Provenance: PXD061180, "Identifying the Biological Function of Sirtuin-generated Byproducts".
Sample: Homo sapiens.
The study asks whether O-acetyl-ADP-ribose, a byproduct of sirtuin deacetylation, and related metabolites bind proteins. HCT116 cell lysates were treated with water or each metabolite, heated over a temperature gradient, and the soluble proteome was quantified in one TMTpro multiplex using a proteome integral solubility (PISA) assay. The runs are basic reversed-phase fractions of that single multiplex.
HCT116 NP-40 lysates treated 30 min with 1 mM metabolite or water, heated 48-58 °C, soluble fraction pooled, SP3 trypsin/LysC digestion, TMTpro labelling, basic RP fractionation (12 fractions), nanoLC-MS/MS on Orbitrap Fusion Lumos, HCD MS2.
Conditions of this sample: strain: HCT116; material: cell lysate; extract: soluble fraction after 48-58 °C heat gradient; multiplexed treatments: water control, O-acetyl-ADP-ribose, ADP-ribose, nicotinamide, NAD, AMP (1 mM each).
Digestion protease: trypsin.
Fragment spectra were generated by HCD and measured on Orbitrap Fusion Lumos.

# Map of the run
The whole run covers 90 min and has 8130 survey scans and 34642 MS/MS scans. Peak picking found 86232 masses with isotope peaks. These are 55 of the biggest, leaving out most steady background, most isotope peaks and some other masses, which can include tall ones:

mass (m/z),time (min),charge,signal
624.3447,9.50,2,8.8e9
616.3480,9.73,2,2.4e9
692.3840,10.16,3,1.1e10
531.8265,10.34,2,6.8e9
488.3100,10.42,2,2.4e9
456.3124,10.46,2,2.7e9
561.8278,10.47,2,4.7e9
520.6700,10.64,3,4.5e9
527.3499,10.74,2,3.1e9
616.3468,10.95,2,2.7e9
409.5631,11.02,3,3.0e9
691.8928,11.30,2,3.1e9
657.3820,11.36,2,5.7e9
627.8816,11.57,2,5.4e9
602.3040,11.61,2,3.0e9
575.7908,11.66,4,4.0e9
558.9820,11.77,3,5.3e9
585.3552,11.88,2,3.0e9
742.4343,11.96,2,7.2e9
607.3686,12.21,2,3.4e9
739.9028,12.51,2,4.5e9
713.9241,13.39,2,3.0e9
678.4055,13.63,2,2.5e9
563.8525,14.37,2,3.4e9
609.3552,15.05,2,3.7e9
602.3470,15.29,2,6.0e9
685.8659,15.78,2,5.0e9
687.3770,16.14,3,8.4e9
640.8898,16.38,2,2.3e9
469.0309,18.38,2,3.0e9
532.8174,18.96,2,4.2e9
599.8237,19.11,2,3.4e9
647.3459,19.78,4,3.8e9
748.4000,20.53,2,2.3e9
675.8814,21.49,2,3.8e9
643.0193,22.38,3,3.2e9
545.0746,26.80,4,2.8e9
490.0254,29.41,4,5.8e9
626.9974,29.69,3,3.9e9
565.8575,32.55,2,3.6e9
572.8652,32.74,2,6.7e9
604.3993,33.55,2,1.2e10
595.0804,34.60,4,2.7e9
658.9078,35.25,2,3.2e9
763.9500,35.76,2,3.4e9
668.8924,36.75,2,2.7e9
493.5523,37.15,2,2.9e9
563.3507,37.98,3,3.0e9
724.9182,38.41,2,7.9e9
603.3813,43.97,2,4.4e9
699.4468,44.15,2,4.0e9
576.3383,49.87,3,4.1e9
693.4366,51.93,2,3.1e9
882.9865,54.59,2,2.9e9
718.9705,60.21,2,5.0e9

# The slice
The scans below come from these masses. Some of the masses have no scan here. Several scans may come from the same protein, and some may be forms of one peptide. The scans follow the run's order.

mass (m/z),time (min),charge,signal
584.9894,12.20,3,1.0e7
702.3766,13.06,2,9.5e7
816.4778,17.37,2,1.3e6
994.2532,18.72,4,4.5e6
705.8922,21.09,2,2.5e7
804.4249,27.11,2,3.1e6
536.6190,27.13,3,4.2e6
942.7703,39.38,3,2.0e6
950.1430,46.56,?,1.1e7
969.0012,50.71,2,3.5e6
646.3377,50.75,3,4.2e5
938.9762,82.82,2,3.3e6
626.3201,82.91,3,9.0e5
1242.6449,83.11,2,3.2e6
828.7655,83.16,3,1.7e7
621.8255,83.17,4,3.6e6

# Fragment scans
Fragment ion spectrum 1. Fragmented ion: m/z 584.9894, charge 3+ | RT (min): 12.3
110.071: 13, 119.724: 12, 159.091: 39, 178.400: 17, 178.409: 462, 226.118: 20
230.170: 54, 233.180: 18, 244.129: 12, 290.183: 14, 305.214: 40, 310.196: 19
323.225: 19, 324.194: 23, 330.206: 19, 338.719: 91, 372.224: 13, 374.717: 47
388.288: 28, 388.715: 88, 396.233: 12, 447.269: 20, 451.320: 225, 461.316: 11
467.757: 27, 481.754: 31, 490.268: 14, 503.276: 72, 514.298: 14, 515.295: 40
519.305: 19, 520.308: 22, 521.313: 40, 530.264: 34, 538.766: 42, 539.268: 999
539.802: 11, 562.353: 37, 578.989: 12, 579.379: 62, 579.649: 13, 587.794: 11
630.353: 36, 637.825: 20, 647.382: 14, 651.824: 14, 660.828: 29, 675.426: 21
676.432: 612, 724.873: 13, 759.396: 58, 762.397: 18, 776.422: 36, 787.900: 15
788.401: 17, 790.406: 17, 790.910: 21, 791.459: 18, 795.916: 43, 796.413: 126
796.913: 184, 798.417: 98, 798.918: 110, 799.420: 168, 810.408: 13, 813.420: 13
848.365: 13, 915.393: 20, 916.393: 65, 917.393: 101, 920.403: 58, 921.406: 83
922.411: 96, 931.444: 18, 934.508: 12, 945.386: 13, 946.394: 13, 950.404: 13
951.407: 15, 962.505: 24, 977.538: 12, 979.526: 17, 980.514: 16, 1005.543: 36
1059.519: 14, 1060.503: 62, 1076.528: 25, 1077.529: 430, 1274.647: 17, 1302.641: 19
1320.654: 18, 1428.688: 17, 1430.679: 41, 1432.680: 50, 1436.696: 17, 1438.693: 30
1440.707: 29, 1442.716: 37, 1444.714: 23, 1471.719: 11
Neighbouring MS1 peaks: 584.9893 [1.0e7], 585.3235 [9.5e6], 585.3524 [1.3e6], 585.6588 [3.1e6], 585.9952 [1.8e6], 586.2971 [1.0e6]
Peaks accounted for:
y1	451.320
y2	579.379
y3	676.432
y3 2+	338.719
y4	791.459
y4 2+	396.233
y5	977.538
b1	461.316
b3	647.382
b3 2+	324.194
b4	776.422
b4 2+	388.715
b5	962.505
b5 2+	481.754
b6	1077.529
b6 2+	539.268
b7 2+	587.794
b8	1302.641
b8 2+	651.824
y2-NH3	562.353
y3-NH3 2+	330.206
y8-H2O 2+	637.825
b3-NH3	630.353
b4-NH3	759.396
b6-H2O	1059.519
b6-NH3	1060.503
b6-H2O 2+	530.264
a5	934.508
a8	1274.647
parent-H2O 3+	578.989
int PQ	226.118
immonium W	159.091
whole tag	305.214
Call: (tmtpro)-RGEEWDPQK(tmtpro) (confidence 99%)
From: Sperm-associated antigen 7 (SPAG7, O75391)

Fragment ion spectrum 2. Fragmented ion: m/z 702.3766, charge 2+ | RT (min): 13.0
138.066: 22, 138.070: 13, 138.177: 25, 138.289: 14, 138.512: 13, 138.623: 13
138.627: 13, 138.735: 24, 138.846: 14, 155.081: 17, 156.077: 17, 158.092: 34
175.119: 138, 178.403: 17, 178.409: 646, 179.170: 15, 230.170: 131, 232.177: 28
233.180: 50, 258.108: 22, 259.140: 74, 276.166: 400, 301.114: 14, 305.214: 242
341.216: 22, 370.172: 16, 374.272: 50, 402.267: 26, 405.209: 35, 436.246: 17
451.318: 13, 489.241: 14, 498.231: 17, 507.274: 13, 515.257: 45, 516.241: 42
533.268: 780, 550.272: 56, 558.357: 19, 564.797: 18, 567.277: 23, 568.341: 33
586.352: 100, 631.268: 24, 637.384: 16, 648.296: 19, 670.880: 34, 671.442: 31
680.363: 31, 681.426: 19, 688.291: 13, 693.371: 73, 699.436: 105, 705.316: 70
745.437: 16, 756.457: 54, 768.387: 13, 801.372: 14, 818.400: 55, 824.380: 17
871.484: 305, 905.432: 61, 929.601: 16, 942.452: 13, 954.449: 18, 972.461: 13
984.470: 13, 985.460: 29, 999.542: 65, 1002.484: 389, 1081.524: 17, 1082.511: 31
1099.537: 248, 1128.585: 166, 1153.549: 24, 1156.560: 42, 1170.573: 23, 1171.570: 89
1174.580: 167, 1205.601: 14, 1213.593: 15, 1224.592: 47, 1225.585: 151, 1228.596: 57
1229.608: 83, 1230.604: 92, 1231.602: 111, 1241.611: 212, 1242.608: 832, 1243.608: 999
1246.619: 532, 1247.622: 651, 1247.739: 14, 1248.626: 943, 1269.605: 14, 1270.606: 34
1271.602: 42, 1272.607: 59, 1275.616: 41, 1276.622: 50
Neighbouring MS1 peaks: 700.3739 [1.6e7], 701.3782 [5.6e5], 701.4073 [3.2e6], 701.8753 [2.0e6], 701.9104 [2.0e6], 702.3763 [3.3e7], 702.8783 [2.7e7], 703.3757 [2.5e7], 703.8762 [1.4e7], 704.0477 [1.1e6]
Peaks accounted for:
y1	175.119
y2	276.166
y3	405.209
y4	533.268
y5	648.296
y6	705.316
y7	818.400
y8	905.432
y9	1002.484
b1	402.267
b3	586.352
b4	699.436
b5	756.457
b6	871.484
b7	999.542
b8	1128.585
y1-NH3	158.092
y2-NH3	259.140
y4-H2O	515.257
y4-NH3	516.241
y5-NH3	631.268
y6-NH3	688.291
y7-NH3	801.372
y9-H2O	984.470
y9-NH3	985.460
b3-H2O	568.341
b4-H2O	681.426
a1	374.272
a3	558.357
a4	671.442
parent-H2O 2+	693.371
int GDQ	301.114
whole tag	305.214
Call: (tmtpro)-PPSLGDQETR (confidence 99%)
From: Sperm-associated antigen 7 (SPAG7, O75391)

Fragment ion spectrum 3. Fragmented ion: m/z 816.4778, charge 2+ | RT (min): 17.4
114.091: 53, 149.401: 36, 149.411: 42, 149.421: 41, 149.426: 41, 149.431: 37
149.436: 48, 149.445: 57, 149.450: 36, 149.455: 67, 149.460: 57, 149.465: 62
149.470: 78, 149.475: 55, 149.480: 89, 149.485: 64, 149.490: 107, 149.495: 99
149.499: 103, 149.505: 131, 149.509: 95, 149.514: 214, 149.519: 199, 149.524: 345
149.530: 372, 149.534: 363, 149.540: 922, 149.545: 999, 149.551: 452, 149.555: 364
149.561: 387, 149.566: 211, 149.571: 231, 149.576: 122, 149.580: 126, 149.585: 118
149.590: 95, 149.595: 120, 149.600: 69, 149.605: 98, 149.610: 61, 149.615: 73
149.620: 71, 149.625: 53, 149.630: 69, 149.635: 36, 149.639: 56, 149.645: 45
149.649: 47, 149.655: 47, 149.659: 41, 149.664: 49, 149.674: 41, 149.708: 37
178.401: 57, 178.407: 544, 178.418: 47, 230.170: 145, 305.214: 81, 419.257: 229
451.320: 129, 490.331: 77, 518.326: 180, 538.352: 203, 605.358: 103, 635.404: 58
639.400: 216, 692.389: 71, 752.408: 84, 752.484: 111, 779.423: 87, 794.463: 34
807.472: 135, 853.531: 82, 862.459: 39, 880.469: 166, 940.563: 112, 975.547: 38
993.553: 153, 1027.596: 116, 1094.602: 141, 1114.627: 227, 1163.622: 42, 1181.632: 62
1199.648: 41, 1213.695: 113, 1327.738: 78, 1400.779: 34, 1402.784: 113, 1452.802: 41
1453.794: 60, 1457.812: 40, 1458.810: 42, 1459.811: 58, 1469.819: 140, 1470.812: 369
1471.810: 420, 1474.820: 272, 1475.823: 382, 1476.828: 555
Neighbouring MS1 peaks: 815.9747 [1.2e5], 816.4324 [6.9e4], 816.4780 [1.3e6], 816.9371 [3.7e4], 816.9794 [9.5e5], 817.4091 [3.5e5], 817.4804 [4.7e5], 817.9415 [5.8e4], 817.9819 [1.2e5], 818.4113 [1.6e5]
Peaks accounted for:
y1	451.320
y2	538.352
y3	639.400
y4	752.484
y5	853.531
y6	940.563
y7	1027.596
y8	1114.627
y9	1213.695
b1	419.257
b2	518.326
b3	605.358
b4	692.389
b5	779.423
b6	880.469
b7	993.553
b8	1094.602
b9	1181.632
b6-H2O	862.459
b7-H2O	975.547
b9-H2O	1163.622
a2	490.331
parent-H2O 2+	807.472
whole tag	305.214
Call: (tmtpro)-NVSSSTLTSK(tmtpro) (confidence 99%)
From: Katanin p60 ATPase-containing subunit A-like 1 (KATNAL1, Q9BW62) (or a close relative)

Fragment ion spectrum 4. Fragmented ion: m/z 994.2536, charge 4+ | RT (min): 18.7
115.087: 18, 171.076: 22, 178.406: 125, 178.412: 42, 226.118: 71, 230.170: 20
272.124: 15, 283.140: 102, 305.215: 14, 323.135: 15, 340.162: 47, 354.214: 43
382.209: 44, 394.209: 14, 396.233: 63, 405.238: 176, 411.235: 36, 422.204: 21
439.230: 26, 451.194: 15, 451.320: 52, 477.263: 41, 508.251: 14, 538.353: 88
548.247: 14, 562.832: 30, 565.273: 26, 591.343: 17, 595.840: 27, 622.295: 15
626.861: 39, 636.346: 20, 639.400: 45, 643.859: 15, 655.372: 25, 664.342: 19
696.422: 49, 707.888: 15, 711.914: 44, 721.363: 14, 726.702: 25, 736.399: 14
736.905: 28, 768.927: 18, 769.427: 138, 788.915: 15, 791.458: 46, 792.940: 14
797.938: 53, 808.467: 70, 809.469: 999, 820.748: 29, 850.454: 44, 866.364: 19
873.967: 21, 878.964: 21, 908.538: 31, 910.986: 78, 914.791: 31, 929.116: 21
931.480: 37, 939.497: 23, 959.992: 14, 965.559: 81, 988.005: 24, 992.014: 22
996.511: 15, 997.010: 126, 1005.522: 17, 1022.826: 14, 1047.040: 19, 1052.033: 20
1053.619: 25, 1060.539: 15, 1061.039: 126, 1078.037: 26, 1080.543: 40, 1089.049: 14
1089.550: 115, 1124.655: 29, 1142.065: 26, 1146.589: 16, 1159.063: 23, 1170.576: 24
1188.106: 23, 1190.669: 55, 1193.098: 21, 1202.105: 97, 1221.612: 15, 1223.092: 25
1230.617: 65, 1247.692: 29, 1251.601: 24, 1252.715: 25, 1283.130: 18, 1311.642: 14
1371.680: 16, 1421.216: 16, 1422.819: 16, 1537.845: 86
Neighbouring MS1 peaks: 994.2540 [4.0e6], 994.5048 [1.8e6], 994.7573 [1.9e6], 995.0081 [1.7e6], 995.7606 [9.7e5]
Peaks accounted for: -
Call: unidentified

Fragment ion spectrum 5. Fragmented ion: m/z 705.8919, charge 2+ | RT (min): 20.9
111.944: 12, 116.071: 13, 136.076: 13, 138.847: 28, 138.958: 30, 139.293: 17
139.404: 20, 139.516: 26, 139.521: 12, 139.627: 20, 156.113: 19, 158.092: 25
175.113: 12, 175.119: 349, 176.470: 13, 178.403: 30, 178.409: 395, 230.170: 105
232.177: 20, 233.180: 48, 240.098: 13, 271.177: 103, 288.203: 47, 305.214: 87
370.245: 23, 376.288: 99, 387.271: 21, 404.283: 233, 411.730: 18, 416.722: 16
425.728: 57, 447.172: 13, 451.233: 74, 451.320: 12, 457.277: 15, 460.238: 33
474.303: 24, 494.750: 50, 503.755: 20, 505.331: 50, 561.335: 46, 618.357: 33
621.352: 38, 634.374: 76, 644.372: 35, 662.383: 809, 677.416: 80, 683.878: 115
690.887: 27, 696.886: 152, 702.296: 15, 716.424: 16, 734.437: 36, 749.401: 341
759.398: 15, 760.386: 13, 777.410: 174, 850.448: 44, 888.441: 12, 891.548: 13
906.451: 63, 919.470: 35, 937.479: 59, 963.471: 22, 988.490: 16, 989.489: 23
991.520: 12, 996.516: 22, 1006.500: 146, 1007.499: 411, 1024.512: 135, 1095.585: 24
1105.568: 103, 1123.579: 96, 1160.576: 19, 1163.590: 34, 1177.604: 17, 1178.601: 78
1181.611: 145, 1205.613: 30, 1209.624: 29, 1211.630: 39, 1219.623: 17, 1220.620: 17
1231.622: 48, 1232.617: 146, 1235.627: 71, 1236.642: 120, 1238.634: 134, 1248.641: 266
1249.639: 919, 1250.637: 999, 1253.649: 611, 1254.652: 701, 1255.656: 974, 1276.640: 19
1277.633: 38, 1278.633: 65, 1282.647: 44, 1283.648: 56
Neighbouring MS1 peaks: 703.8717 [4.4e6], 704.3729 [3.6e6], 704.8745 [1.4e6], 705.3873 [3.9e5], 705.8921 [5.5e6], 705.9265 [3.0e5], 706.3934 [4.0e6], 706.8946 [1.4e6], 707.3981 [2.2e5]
Peaks accounted for:
y1	175.119
y2	288.203
y3	387.271
y4	474.303
y5	561.335
y6	662.383
y7	777.410
y8	906.451
y9	1007.499
b1	404.283
b2	505.331
b3	634.374
b4	749.401
b5	850.448
b6	937.479
b7	1024.512
b8	1123.579
y1-NH3	158.092
y2-NH3	271.177
y3-NH3	370.245
y4-NH3	457.277
y6-H2O	644.372
y7-H2O	759.398
y7-NH3	760.386
y8-H2O	888.441
y9-H2O	989.489
b6-H2O	919.470
b7-H2O	1006.500
b8-H2O	1105.568
a1	376.288
a7	996.516
a8	1095.585
parent-H2O 2+	696.886
int TEDT	447.172
whole tag	305.214
Call: (tmtpro)-VTEDTSSVLR (confidence 99%)
From: Propionyl-CoA carboxylase alpha chain, mitochondrial (PCCA, P05165)

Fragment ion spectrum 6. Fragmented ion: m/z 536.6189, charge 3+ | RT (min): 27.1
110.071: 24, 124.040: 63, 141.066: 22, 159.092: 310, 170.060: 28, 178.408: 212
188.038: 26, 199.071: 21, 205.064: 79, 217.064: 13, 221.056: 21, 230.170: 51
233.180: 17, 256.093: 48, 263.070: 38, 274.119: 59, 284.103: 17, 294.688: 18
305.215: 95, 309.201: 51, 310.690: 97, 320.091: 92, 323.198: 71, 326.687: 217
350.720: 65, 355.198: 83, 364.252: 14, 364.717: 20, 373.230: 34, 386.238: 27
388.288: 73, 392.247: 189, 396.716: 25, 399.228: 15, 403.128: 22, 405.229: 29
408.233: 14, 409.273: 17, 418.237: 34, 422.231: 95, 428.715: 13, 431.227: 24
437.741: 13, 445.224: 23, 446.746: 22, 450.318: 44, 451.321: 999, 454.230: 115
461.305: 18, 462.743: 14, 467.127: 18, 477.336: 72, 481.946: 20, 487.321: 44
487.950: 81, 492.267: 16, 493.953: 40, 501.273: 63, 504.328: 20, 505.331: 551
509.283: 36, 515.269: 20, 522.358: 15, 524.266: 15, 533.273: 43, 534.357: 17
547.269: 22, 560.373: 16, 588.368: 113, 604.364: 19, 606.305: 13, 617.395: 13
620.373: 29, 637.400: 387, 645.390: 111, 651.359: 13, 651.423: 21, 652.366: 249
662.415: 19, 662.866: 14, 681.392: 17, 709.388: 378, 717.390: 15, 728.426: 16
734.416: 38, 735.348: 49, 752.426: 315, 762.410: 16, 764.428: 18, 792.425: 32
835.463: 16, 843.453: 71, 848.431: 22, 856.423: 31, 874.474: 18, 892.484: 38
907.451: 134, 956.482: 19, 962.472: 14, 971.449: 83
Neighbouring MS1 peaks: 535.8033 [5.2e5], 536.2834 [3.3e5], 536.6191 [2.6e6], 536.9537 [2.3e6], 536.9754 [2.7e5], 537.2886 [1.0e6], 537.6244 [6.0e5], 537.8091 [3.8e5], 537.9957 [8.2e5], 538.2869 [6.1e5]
Peaks accounted for:
y1	451.321
y2	637.400
y3	752.426
y5	956.482
b1	392.247
b2	505.331
b3	652.366
b4	709.388
b5	856.423
b6	971.449
y2-NH3	620.373
y2-NH3 2+	310.690
y3-H2O	734.416
y4-CH4SO	835.463
y5-CH4SO	892.484
b2-H2O	487.321
b3-CH4SO	588.368
b4-CH4SO	645.390
b5-CH4SO	792.425
b6-CH4SO	907.451
a1	364.252
a2	477.336
a4	681.392
int M(ox)G	205.064
int M(ox)D	263.070
int GM(ox)D	320.091
int M(ox)GM(ox)D	467.127
immonium W	159.092
whole tag	305.215
Call: (tmtpro)-SLM(ox)GM(ox)DWK(tmtpro) (confidence 99%)
From: Probable serine carboxypeptidase CPVL (CPVL, Q9H3G5)

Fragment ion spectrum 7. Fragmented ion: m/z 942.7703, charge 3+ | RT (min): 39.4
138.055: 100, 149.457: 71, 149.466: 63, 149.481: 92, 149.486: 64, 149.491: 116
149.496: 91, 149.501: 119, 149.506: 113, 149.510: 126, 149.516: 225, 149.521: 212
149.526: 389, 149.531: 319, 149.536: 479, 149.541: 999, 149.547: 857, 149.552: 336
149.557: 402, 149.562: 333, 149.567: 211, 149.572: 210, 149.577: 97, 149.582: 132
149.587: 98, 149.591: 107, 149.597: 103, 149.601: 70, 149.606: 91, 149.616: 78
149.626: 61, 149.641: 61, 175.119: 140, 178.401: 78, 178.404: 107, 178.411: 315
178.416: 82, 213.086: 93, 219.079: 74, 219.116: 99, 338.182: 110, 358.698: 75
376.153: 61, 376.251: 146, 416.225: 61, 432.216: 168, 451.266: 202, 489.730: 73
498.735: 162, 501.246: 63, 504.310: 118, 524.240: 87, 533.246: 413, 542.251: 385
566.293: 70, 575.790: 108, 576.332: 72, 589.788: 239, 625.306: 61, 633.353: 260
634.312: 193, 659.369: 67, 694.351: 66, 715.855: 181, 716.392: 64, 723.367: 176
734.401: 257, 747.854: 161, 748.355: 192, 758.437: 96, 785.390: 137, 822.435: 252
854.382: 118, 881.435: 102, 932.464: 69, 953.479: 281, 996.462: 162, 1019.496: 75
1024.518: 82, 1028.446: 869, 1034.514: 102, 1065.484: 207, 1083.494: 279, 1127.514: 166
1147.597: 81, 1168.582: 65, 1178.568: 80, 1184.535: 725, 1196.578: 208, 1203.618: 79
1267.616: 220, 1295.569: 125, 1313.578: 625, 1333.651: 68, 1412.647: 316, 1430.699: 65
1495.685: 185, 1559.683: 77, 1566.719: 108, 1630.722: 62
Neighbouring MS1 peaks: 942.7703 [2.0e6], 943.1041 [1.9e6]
Peaks accounted for:
y1	175.119
y2	338.182
y3	451.266
y4	566.293
y5	694.351
y6	854.382
y8	1028.446
y9	1127.514
y10	1184.535
y11	1313.578
y12	1412.647
y13	1559.683
y14	1630.722
b1	376.251
b2	504.310
b3	633.353
b4	734.401
b5	881.435
b6	996.462
b7	1083.494
b8	1196.578
b9	1267.616
y11-H2O	1295.569
y13-CH4SO	1495.685
y14-CH4SO	1566.719
b4-H2O	716.392
b6-CH4SO	932.464
b7-CH4SO	1019.496
b7-H2O	1065.484
b8-H2O	1178.568
b9-CH4SO	1203.618
a8	1168.582
int M(ox)VE	376.153
Call: (tmtpro)-AQETM(ox)DSLAM(ox)VEGVSSC(cam)QDLYR (confidence 99%)
From: Dynein axonemal assembly factor 5 (DNAAF5, Q86Y56)

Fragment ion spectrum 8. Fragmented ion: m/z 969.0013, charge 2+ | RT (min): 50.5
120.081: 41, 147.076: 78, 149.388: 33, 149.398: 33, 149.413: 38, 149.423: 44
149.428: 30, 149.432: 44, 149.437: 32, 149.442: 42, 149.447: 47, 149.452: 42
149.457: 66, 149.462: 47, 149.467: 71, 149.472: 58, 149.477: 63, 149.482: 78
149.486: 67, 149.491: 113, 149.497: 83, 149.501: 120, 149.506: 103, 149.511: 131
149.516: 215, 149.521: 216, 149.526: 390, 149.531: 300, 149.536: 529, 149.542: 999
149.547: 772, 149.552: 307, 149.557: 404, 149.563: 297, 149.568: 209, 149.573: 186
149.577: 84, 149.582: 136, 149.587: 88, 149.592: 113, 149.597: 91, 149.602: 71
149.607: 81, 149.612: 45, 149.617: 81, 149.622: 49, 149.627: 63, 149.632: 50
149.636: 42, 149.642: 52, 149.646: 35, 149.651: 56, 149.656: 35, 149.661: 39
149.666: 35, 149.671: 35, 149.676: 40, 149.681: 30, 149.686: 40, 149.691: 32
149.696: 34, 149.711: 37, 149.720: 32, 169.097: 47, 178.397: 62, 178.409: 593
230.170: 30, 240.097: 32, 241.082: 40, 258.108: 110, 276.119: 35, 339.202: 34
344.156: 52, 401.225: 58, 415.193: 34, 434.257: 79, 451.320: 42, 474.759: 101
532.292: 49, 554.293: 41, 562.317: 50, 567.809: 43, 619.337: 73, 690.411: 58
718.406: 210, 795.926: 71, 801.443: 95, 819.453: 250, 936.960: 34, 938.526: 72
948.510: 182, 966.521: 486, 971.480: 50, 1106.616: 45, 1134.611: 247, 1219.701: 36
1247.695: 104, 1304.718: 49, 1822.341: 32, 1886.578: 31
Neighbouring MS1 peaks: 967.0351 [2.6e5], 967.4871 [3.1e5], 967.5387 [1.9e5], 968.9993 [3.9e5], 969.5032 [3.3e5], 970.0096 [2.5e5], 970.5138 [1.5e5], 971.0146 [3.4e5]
Peaks accounted for:
y1	147.076
y2	276.119
y10	971.480
b1	434.257
b2	562.317
b3	619.337
b4	718.406
b5	819.453
b6	966.521
b8	1134.611
b9	1247.695
b10	1304.718
y2-H2O	258.108
b5-H2O	801.443
b6-H2O	948.510
a4	690.411
a6	938.526
a8	1106.616
a9	1219.701
immonium F	120.081
Call: (tmtpro)-EQGVTFPAIGSQAAEQ (confidence 99%)
From: Signal transducing adapter molecule 1 (STAM, Q92783)

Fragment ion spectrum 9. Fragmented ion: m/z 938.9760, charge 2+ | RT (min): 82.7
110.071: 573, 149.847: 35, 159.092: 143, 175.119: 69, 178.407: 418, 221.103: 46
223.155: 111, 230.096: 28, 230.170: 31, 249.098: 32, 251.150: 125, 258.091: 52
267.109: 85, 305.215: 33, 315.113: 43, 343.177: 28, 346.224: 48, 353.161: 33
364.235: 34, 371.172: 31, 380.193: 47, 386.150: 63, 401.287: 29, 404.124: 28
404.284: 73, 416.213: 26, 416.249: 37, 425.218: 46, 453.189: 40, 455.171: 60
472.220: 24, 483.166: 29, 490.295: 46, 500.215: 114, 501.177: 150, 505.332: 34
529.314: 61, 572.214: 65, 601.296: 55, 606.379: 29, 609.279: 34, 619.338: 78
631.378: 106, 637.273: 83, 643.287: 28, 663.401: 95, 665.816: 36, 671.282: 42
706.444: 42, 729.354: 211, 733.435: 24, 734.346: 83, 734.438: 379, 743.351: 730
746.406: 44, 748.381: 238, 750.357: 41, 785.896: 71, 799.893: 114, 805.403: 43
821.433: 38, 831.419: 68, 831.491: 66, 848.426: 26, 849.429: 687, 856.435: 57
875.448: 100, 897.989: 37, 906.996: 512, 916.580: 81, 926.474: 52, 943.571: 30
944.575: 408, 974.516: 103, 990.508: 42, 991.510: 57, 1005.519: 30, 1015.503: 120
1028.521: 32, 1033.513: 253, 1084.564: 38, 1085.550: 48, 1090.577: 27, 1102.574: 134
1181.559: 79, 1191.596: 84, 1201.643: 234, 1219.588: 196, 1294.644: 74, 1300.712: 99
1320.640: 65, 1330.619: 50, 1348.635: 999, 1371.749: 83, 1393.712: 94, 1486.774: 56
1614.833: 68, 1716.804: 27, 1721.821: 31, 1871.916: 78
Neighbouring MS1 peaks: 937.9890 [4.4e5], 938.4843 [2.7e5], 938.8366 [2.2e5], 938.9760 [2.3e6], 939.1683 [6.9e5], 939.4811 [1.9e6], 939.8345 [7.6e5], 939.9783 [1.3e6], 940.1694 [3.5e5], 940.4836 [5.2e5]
Peaks accounted for:
y4	529.314
y8	1028.521
b2	490.295
b3	619.338
b4	748.381
b5	849.429
b7	1033.513
b8	1219.588
b9	1348.635
b10 2+	743.351
b11 2+	799.893
b12 2+	856.435
b5-H2O	831.419
b7-H2O	1015.503
b9-H2O	1330.619
b10-H2O 2+	734.346
a5	821.433
a7	1005.519
a8	1191.596
a9	1320.640
int HI-CO	223.155
int EH-H2O	249.098
int HI	251.150
int EH	267.109
int PSW-H2O	353.161
int HIL	364.235
int PSW	371.172
int EHI	380.193
int WEH	453.189
int TPSW	472.220
int PSWE	500.215
int PSWEH	637.273
int PSWEHI	750.357
immonium H	110.071
immonium W	159.092
whole tag	305.215
Call: (tmtpro)-GQEETPSWEHILF (confidence 99%)
From: 5'(3')-deoxyribonucleotidase, cytosolic type (NT5C, Q8TCD5)

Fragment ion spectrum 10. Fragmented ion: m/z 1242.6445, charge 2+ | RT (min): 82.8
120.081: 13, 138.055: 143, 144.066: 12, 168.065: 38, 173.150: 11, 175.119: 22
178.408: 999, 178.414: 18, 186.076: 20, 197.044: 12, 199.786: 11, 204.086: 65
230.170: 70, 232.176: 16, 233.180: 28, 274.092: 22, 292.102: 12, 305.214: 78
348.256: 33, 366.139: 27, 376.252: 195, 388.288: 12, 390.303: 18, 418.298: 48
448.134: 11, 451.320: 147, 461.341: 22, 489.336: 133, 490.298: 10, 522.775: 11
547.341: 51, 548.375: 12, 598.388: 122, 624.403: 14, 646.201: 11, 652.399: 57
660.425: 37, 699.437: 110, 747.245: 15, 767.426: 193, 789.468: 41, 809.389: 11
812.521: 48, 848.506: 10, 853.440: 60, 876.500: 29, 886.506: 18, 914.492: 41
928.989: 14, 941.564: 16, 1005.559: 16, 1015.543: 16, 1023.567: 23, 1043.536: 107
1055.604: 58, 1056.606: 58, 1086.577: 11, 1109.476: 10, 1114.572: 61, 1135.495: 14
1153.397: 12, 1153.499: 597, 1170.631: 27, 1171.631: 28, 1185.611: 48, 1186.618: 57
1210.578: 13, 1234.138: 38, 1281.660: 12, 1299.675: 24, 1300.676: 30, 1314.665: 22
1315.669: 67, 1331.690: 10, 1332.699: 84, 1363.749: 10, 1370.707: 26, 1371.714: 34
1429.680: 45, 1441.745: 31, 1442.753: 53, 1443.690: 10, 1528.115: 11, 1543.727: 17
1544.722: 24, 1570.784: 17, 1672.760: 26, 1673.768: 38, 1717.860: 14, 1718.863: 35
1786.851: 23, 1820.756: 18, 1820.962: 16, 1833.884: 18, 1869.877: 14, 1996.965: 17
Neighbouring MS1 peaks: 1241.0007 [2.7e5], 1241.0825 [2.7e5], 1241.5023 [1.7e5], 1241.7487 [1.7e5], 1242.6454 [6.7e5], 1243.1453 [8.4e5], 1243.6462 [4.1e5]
Peaks accounted for:
y1	451.320
y2	598.388
y3	699.437
y4	812.521
y5	941.564
y6	1055.604
y7	1170.631
y8	1299.675
y9	1370.707
y10	1441.745
y11	1570.784
y12	1717.860
b1	376.252
b2	489.336
b3	652.399
b4	767.426
b5	914.492
b6	1043.536
b7	1114.572
b8	1185.611
b9	1314.665
b10	1429.680
b11	1543.727
b12	1672.760
y8-H2O	1281.660
b14-NH3	1869.877
a1	348.256
a2	461.341
a3	624.403
a6	1015.543
a7	1086.577
parent-NH3 2+	1234.138
immonium F	120.081
whole tag	305.214
y6 isotope	1056.606
y7 isotope	1171.631
b8 isotope	1186.618
y8 isotope	1300.676
y9 isotope	1371.714
y10 isotope	1442.753
b11 isotope	1544.722
b12 isotope	1673.768
Call: (tmtpro)-AIYDFEAAEDNELTFK(tmtpro) (confidence 99%)
From: Signal transducing adapter molecule 1 (STAM, Q92783)

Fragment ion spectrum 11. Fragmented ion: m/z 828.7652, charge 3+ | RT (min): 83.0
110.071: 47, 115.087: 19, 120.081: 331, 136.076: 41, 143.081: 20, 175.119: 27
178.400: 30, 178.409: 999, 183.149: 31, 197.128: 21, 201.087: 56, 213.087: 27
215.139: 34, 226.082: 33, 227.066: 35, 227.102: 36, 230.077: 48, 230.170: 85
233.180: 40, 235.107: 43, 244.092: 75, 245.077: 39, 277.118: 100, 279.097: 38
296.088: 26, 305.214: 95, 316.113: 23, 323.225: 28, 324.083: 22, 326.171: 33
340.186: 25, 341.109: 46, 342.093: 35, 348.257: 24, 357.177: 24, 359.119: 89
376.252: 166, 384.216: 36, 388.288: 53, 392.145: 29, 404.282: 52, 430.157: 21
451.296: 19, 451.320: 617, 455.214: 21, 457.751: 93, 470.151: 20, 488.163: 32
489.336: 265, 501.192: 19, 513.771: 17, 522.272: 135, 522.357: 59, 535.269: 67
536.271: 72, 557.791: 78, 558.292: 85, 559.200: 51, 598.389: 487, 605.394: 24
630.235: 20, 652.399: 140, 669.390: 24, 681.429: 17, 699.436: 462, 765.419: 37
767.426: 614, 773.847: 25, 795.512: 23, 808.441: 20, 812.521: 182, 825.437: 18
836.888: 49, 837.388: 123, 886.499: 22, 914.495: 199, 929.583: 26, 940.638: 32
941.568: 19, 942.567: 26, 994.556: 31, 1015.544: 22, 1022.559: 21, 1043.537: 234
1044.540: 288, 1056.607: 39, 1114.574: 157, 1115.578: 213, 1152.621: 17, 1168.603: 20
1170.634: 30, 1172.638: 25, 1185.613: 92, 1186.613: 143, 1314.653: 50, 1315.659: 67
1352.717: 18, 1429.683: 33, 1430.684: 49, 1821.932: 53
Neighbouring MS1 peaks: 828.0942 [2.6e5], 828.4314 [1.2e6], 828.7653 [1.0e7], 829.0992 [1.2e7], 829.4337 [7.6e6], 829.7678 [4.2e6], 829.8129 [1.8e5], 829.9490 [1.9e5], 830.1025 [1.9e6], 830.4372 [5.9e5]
Same neutral mass as scan 10, at another charge and at about the same time. Recurring here: scan 10's b9, b10, y1, y2, y3, y4, y5 and y7.
Peaks accounted for:
y1	451.320
y2	598.389
y3	699.436
y4	812.521
y5	941.568
y7	1170.634
b1	376.252
b2	489.336
b3	652.399
b4	767.426
b5	914.495
b6	1043.537
b7	1114.574
b8	1185.613
b9	1314.653
b10	1429.683
y3-H2O	681.429
y7-H2O	1152.621
a1	348.257
a5	886.499
a6	1015.544
int AA-CO	115.087
int AA	143.081
int LT-H2O	197.128
int EA	201.087
int LT	215.139
int NE-H2O	226.082
int ED-H2O	227.066
int DN	230.077
int NE	244.092
int ED	245.077
int FE	277.118
int YD	279.097
int AED	316.113
int EDN-H2O	341.109
int NEL	357.177
int EDN	359.119
int DFE	392.145
int AEDN	430.157
int EDNE	488.163
immonium F	120.081
immonium Y	136.076
whole tag	305.214
b6 isotope	1044.540
b7 isotope	1115.578
b9 isotope	1315.659
b10 isotope	1430.684
Call: (tmtpro)-AIYDFEAAEDNELTFK(tmtpro) (confidence 99%)
From: Signal transducing adapter molecule 1 (STAM, Q92783)

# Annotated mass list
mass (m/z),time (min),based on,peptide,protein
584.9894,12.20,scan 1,(tmtpro)-RGEEWDPQK(tmtpro),SPAG7
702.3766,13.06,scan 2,(tmtpro)-PPSLGDQETR,SPAG7
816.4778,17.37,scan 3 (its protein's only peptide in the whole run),(tmtpro)-NVSSSTLTSK(tmtpro),KATNAL1 (or a close relative) (rests on one peptide)
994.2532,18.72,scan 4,unassigned,-
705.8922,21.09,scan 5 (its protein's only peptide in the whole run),(tmtpro)-VTEDTSSVLR,PCCA (rests on one peptide)
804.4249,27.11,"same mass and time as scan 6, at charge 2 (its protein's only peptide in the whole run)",(tmtpro)-SLM(ox)GM(ox)DWK(tmtpro),CPVL (rests on one peptide)
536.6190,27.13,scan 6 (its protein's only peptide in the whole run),(tmtpro)-SLM(ox)GM(ox)DWK(tmtpro),CPVL (rests on one peptide)
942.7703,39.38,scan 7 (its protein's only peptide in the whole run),(tmtpro)-AQETM(ox)DSLAM(ox)VEGVSSC(cam)QDLYR,DNAAF5 (rests on one peptide)
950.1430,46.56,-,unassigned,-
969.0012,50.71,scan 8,(tmtpro)-EQGVTFPAIGSQAAEQ,STAM
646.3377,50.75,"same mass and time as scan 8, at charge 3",(tmtpro)-EQGVTFPAIGSQAAEQ,STAM
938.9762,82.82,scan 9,(tmtpro)-GQEETPSWEHILF,NT5C
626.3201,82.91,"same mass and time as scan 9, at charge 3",(tmtpro)-GQEETPSWEHILF,NT5C
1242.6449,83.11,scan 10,(tmtpro)-AIYDFEAAEDNELTFK(tmtpro),STAM
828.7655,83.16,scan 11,(tmtpro)-AIYDFEAAEDNELTFK(tmtpro),STAM
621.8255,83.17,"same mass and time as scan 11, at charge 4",(tmtpro)-AIYDFEAAEDNELTFK(tmtpro),STAM

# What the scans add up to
- Scans 1 and 2: 2 peptides of Sperm-associated antigen 7 (SPAG7, O75391). These scans cover residues 15-24 and 123-131 of its 227 residues.
- Scans 8, 10 and 11: 2 peptides of Signal transducing adapter molecule 1 (STAM, Q92783). These scans cover residues 137-152 and 217-232 of its 540 residues.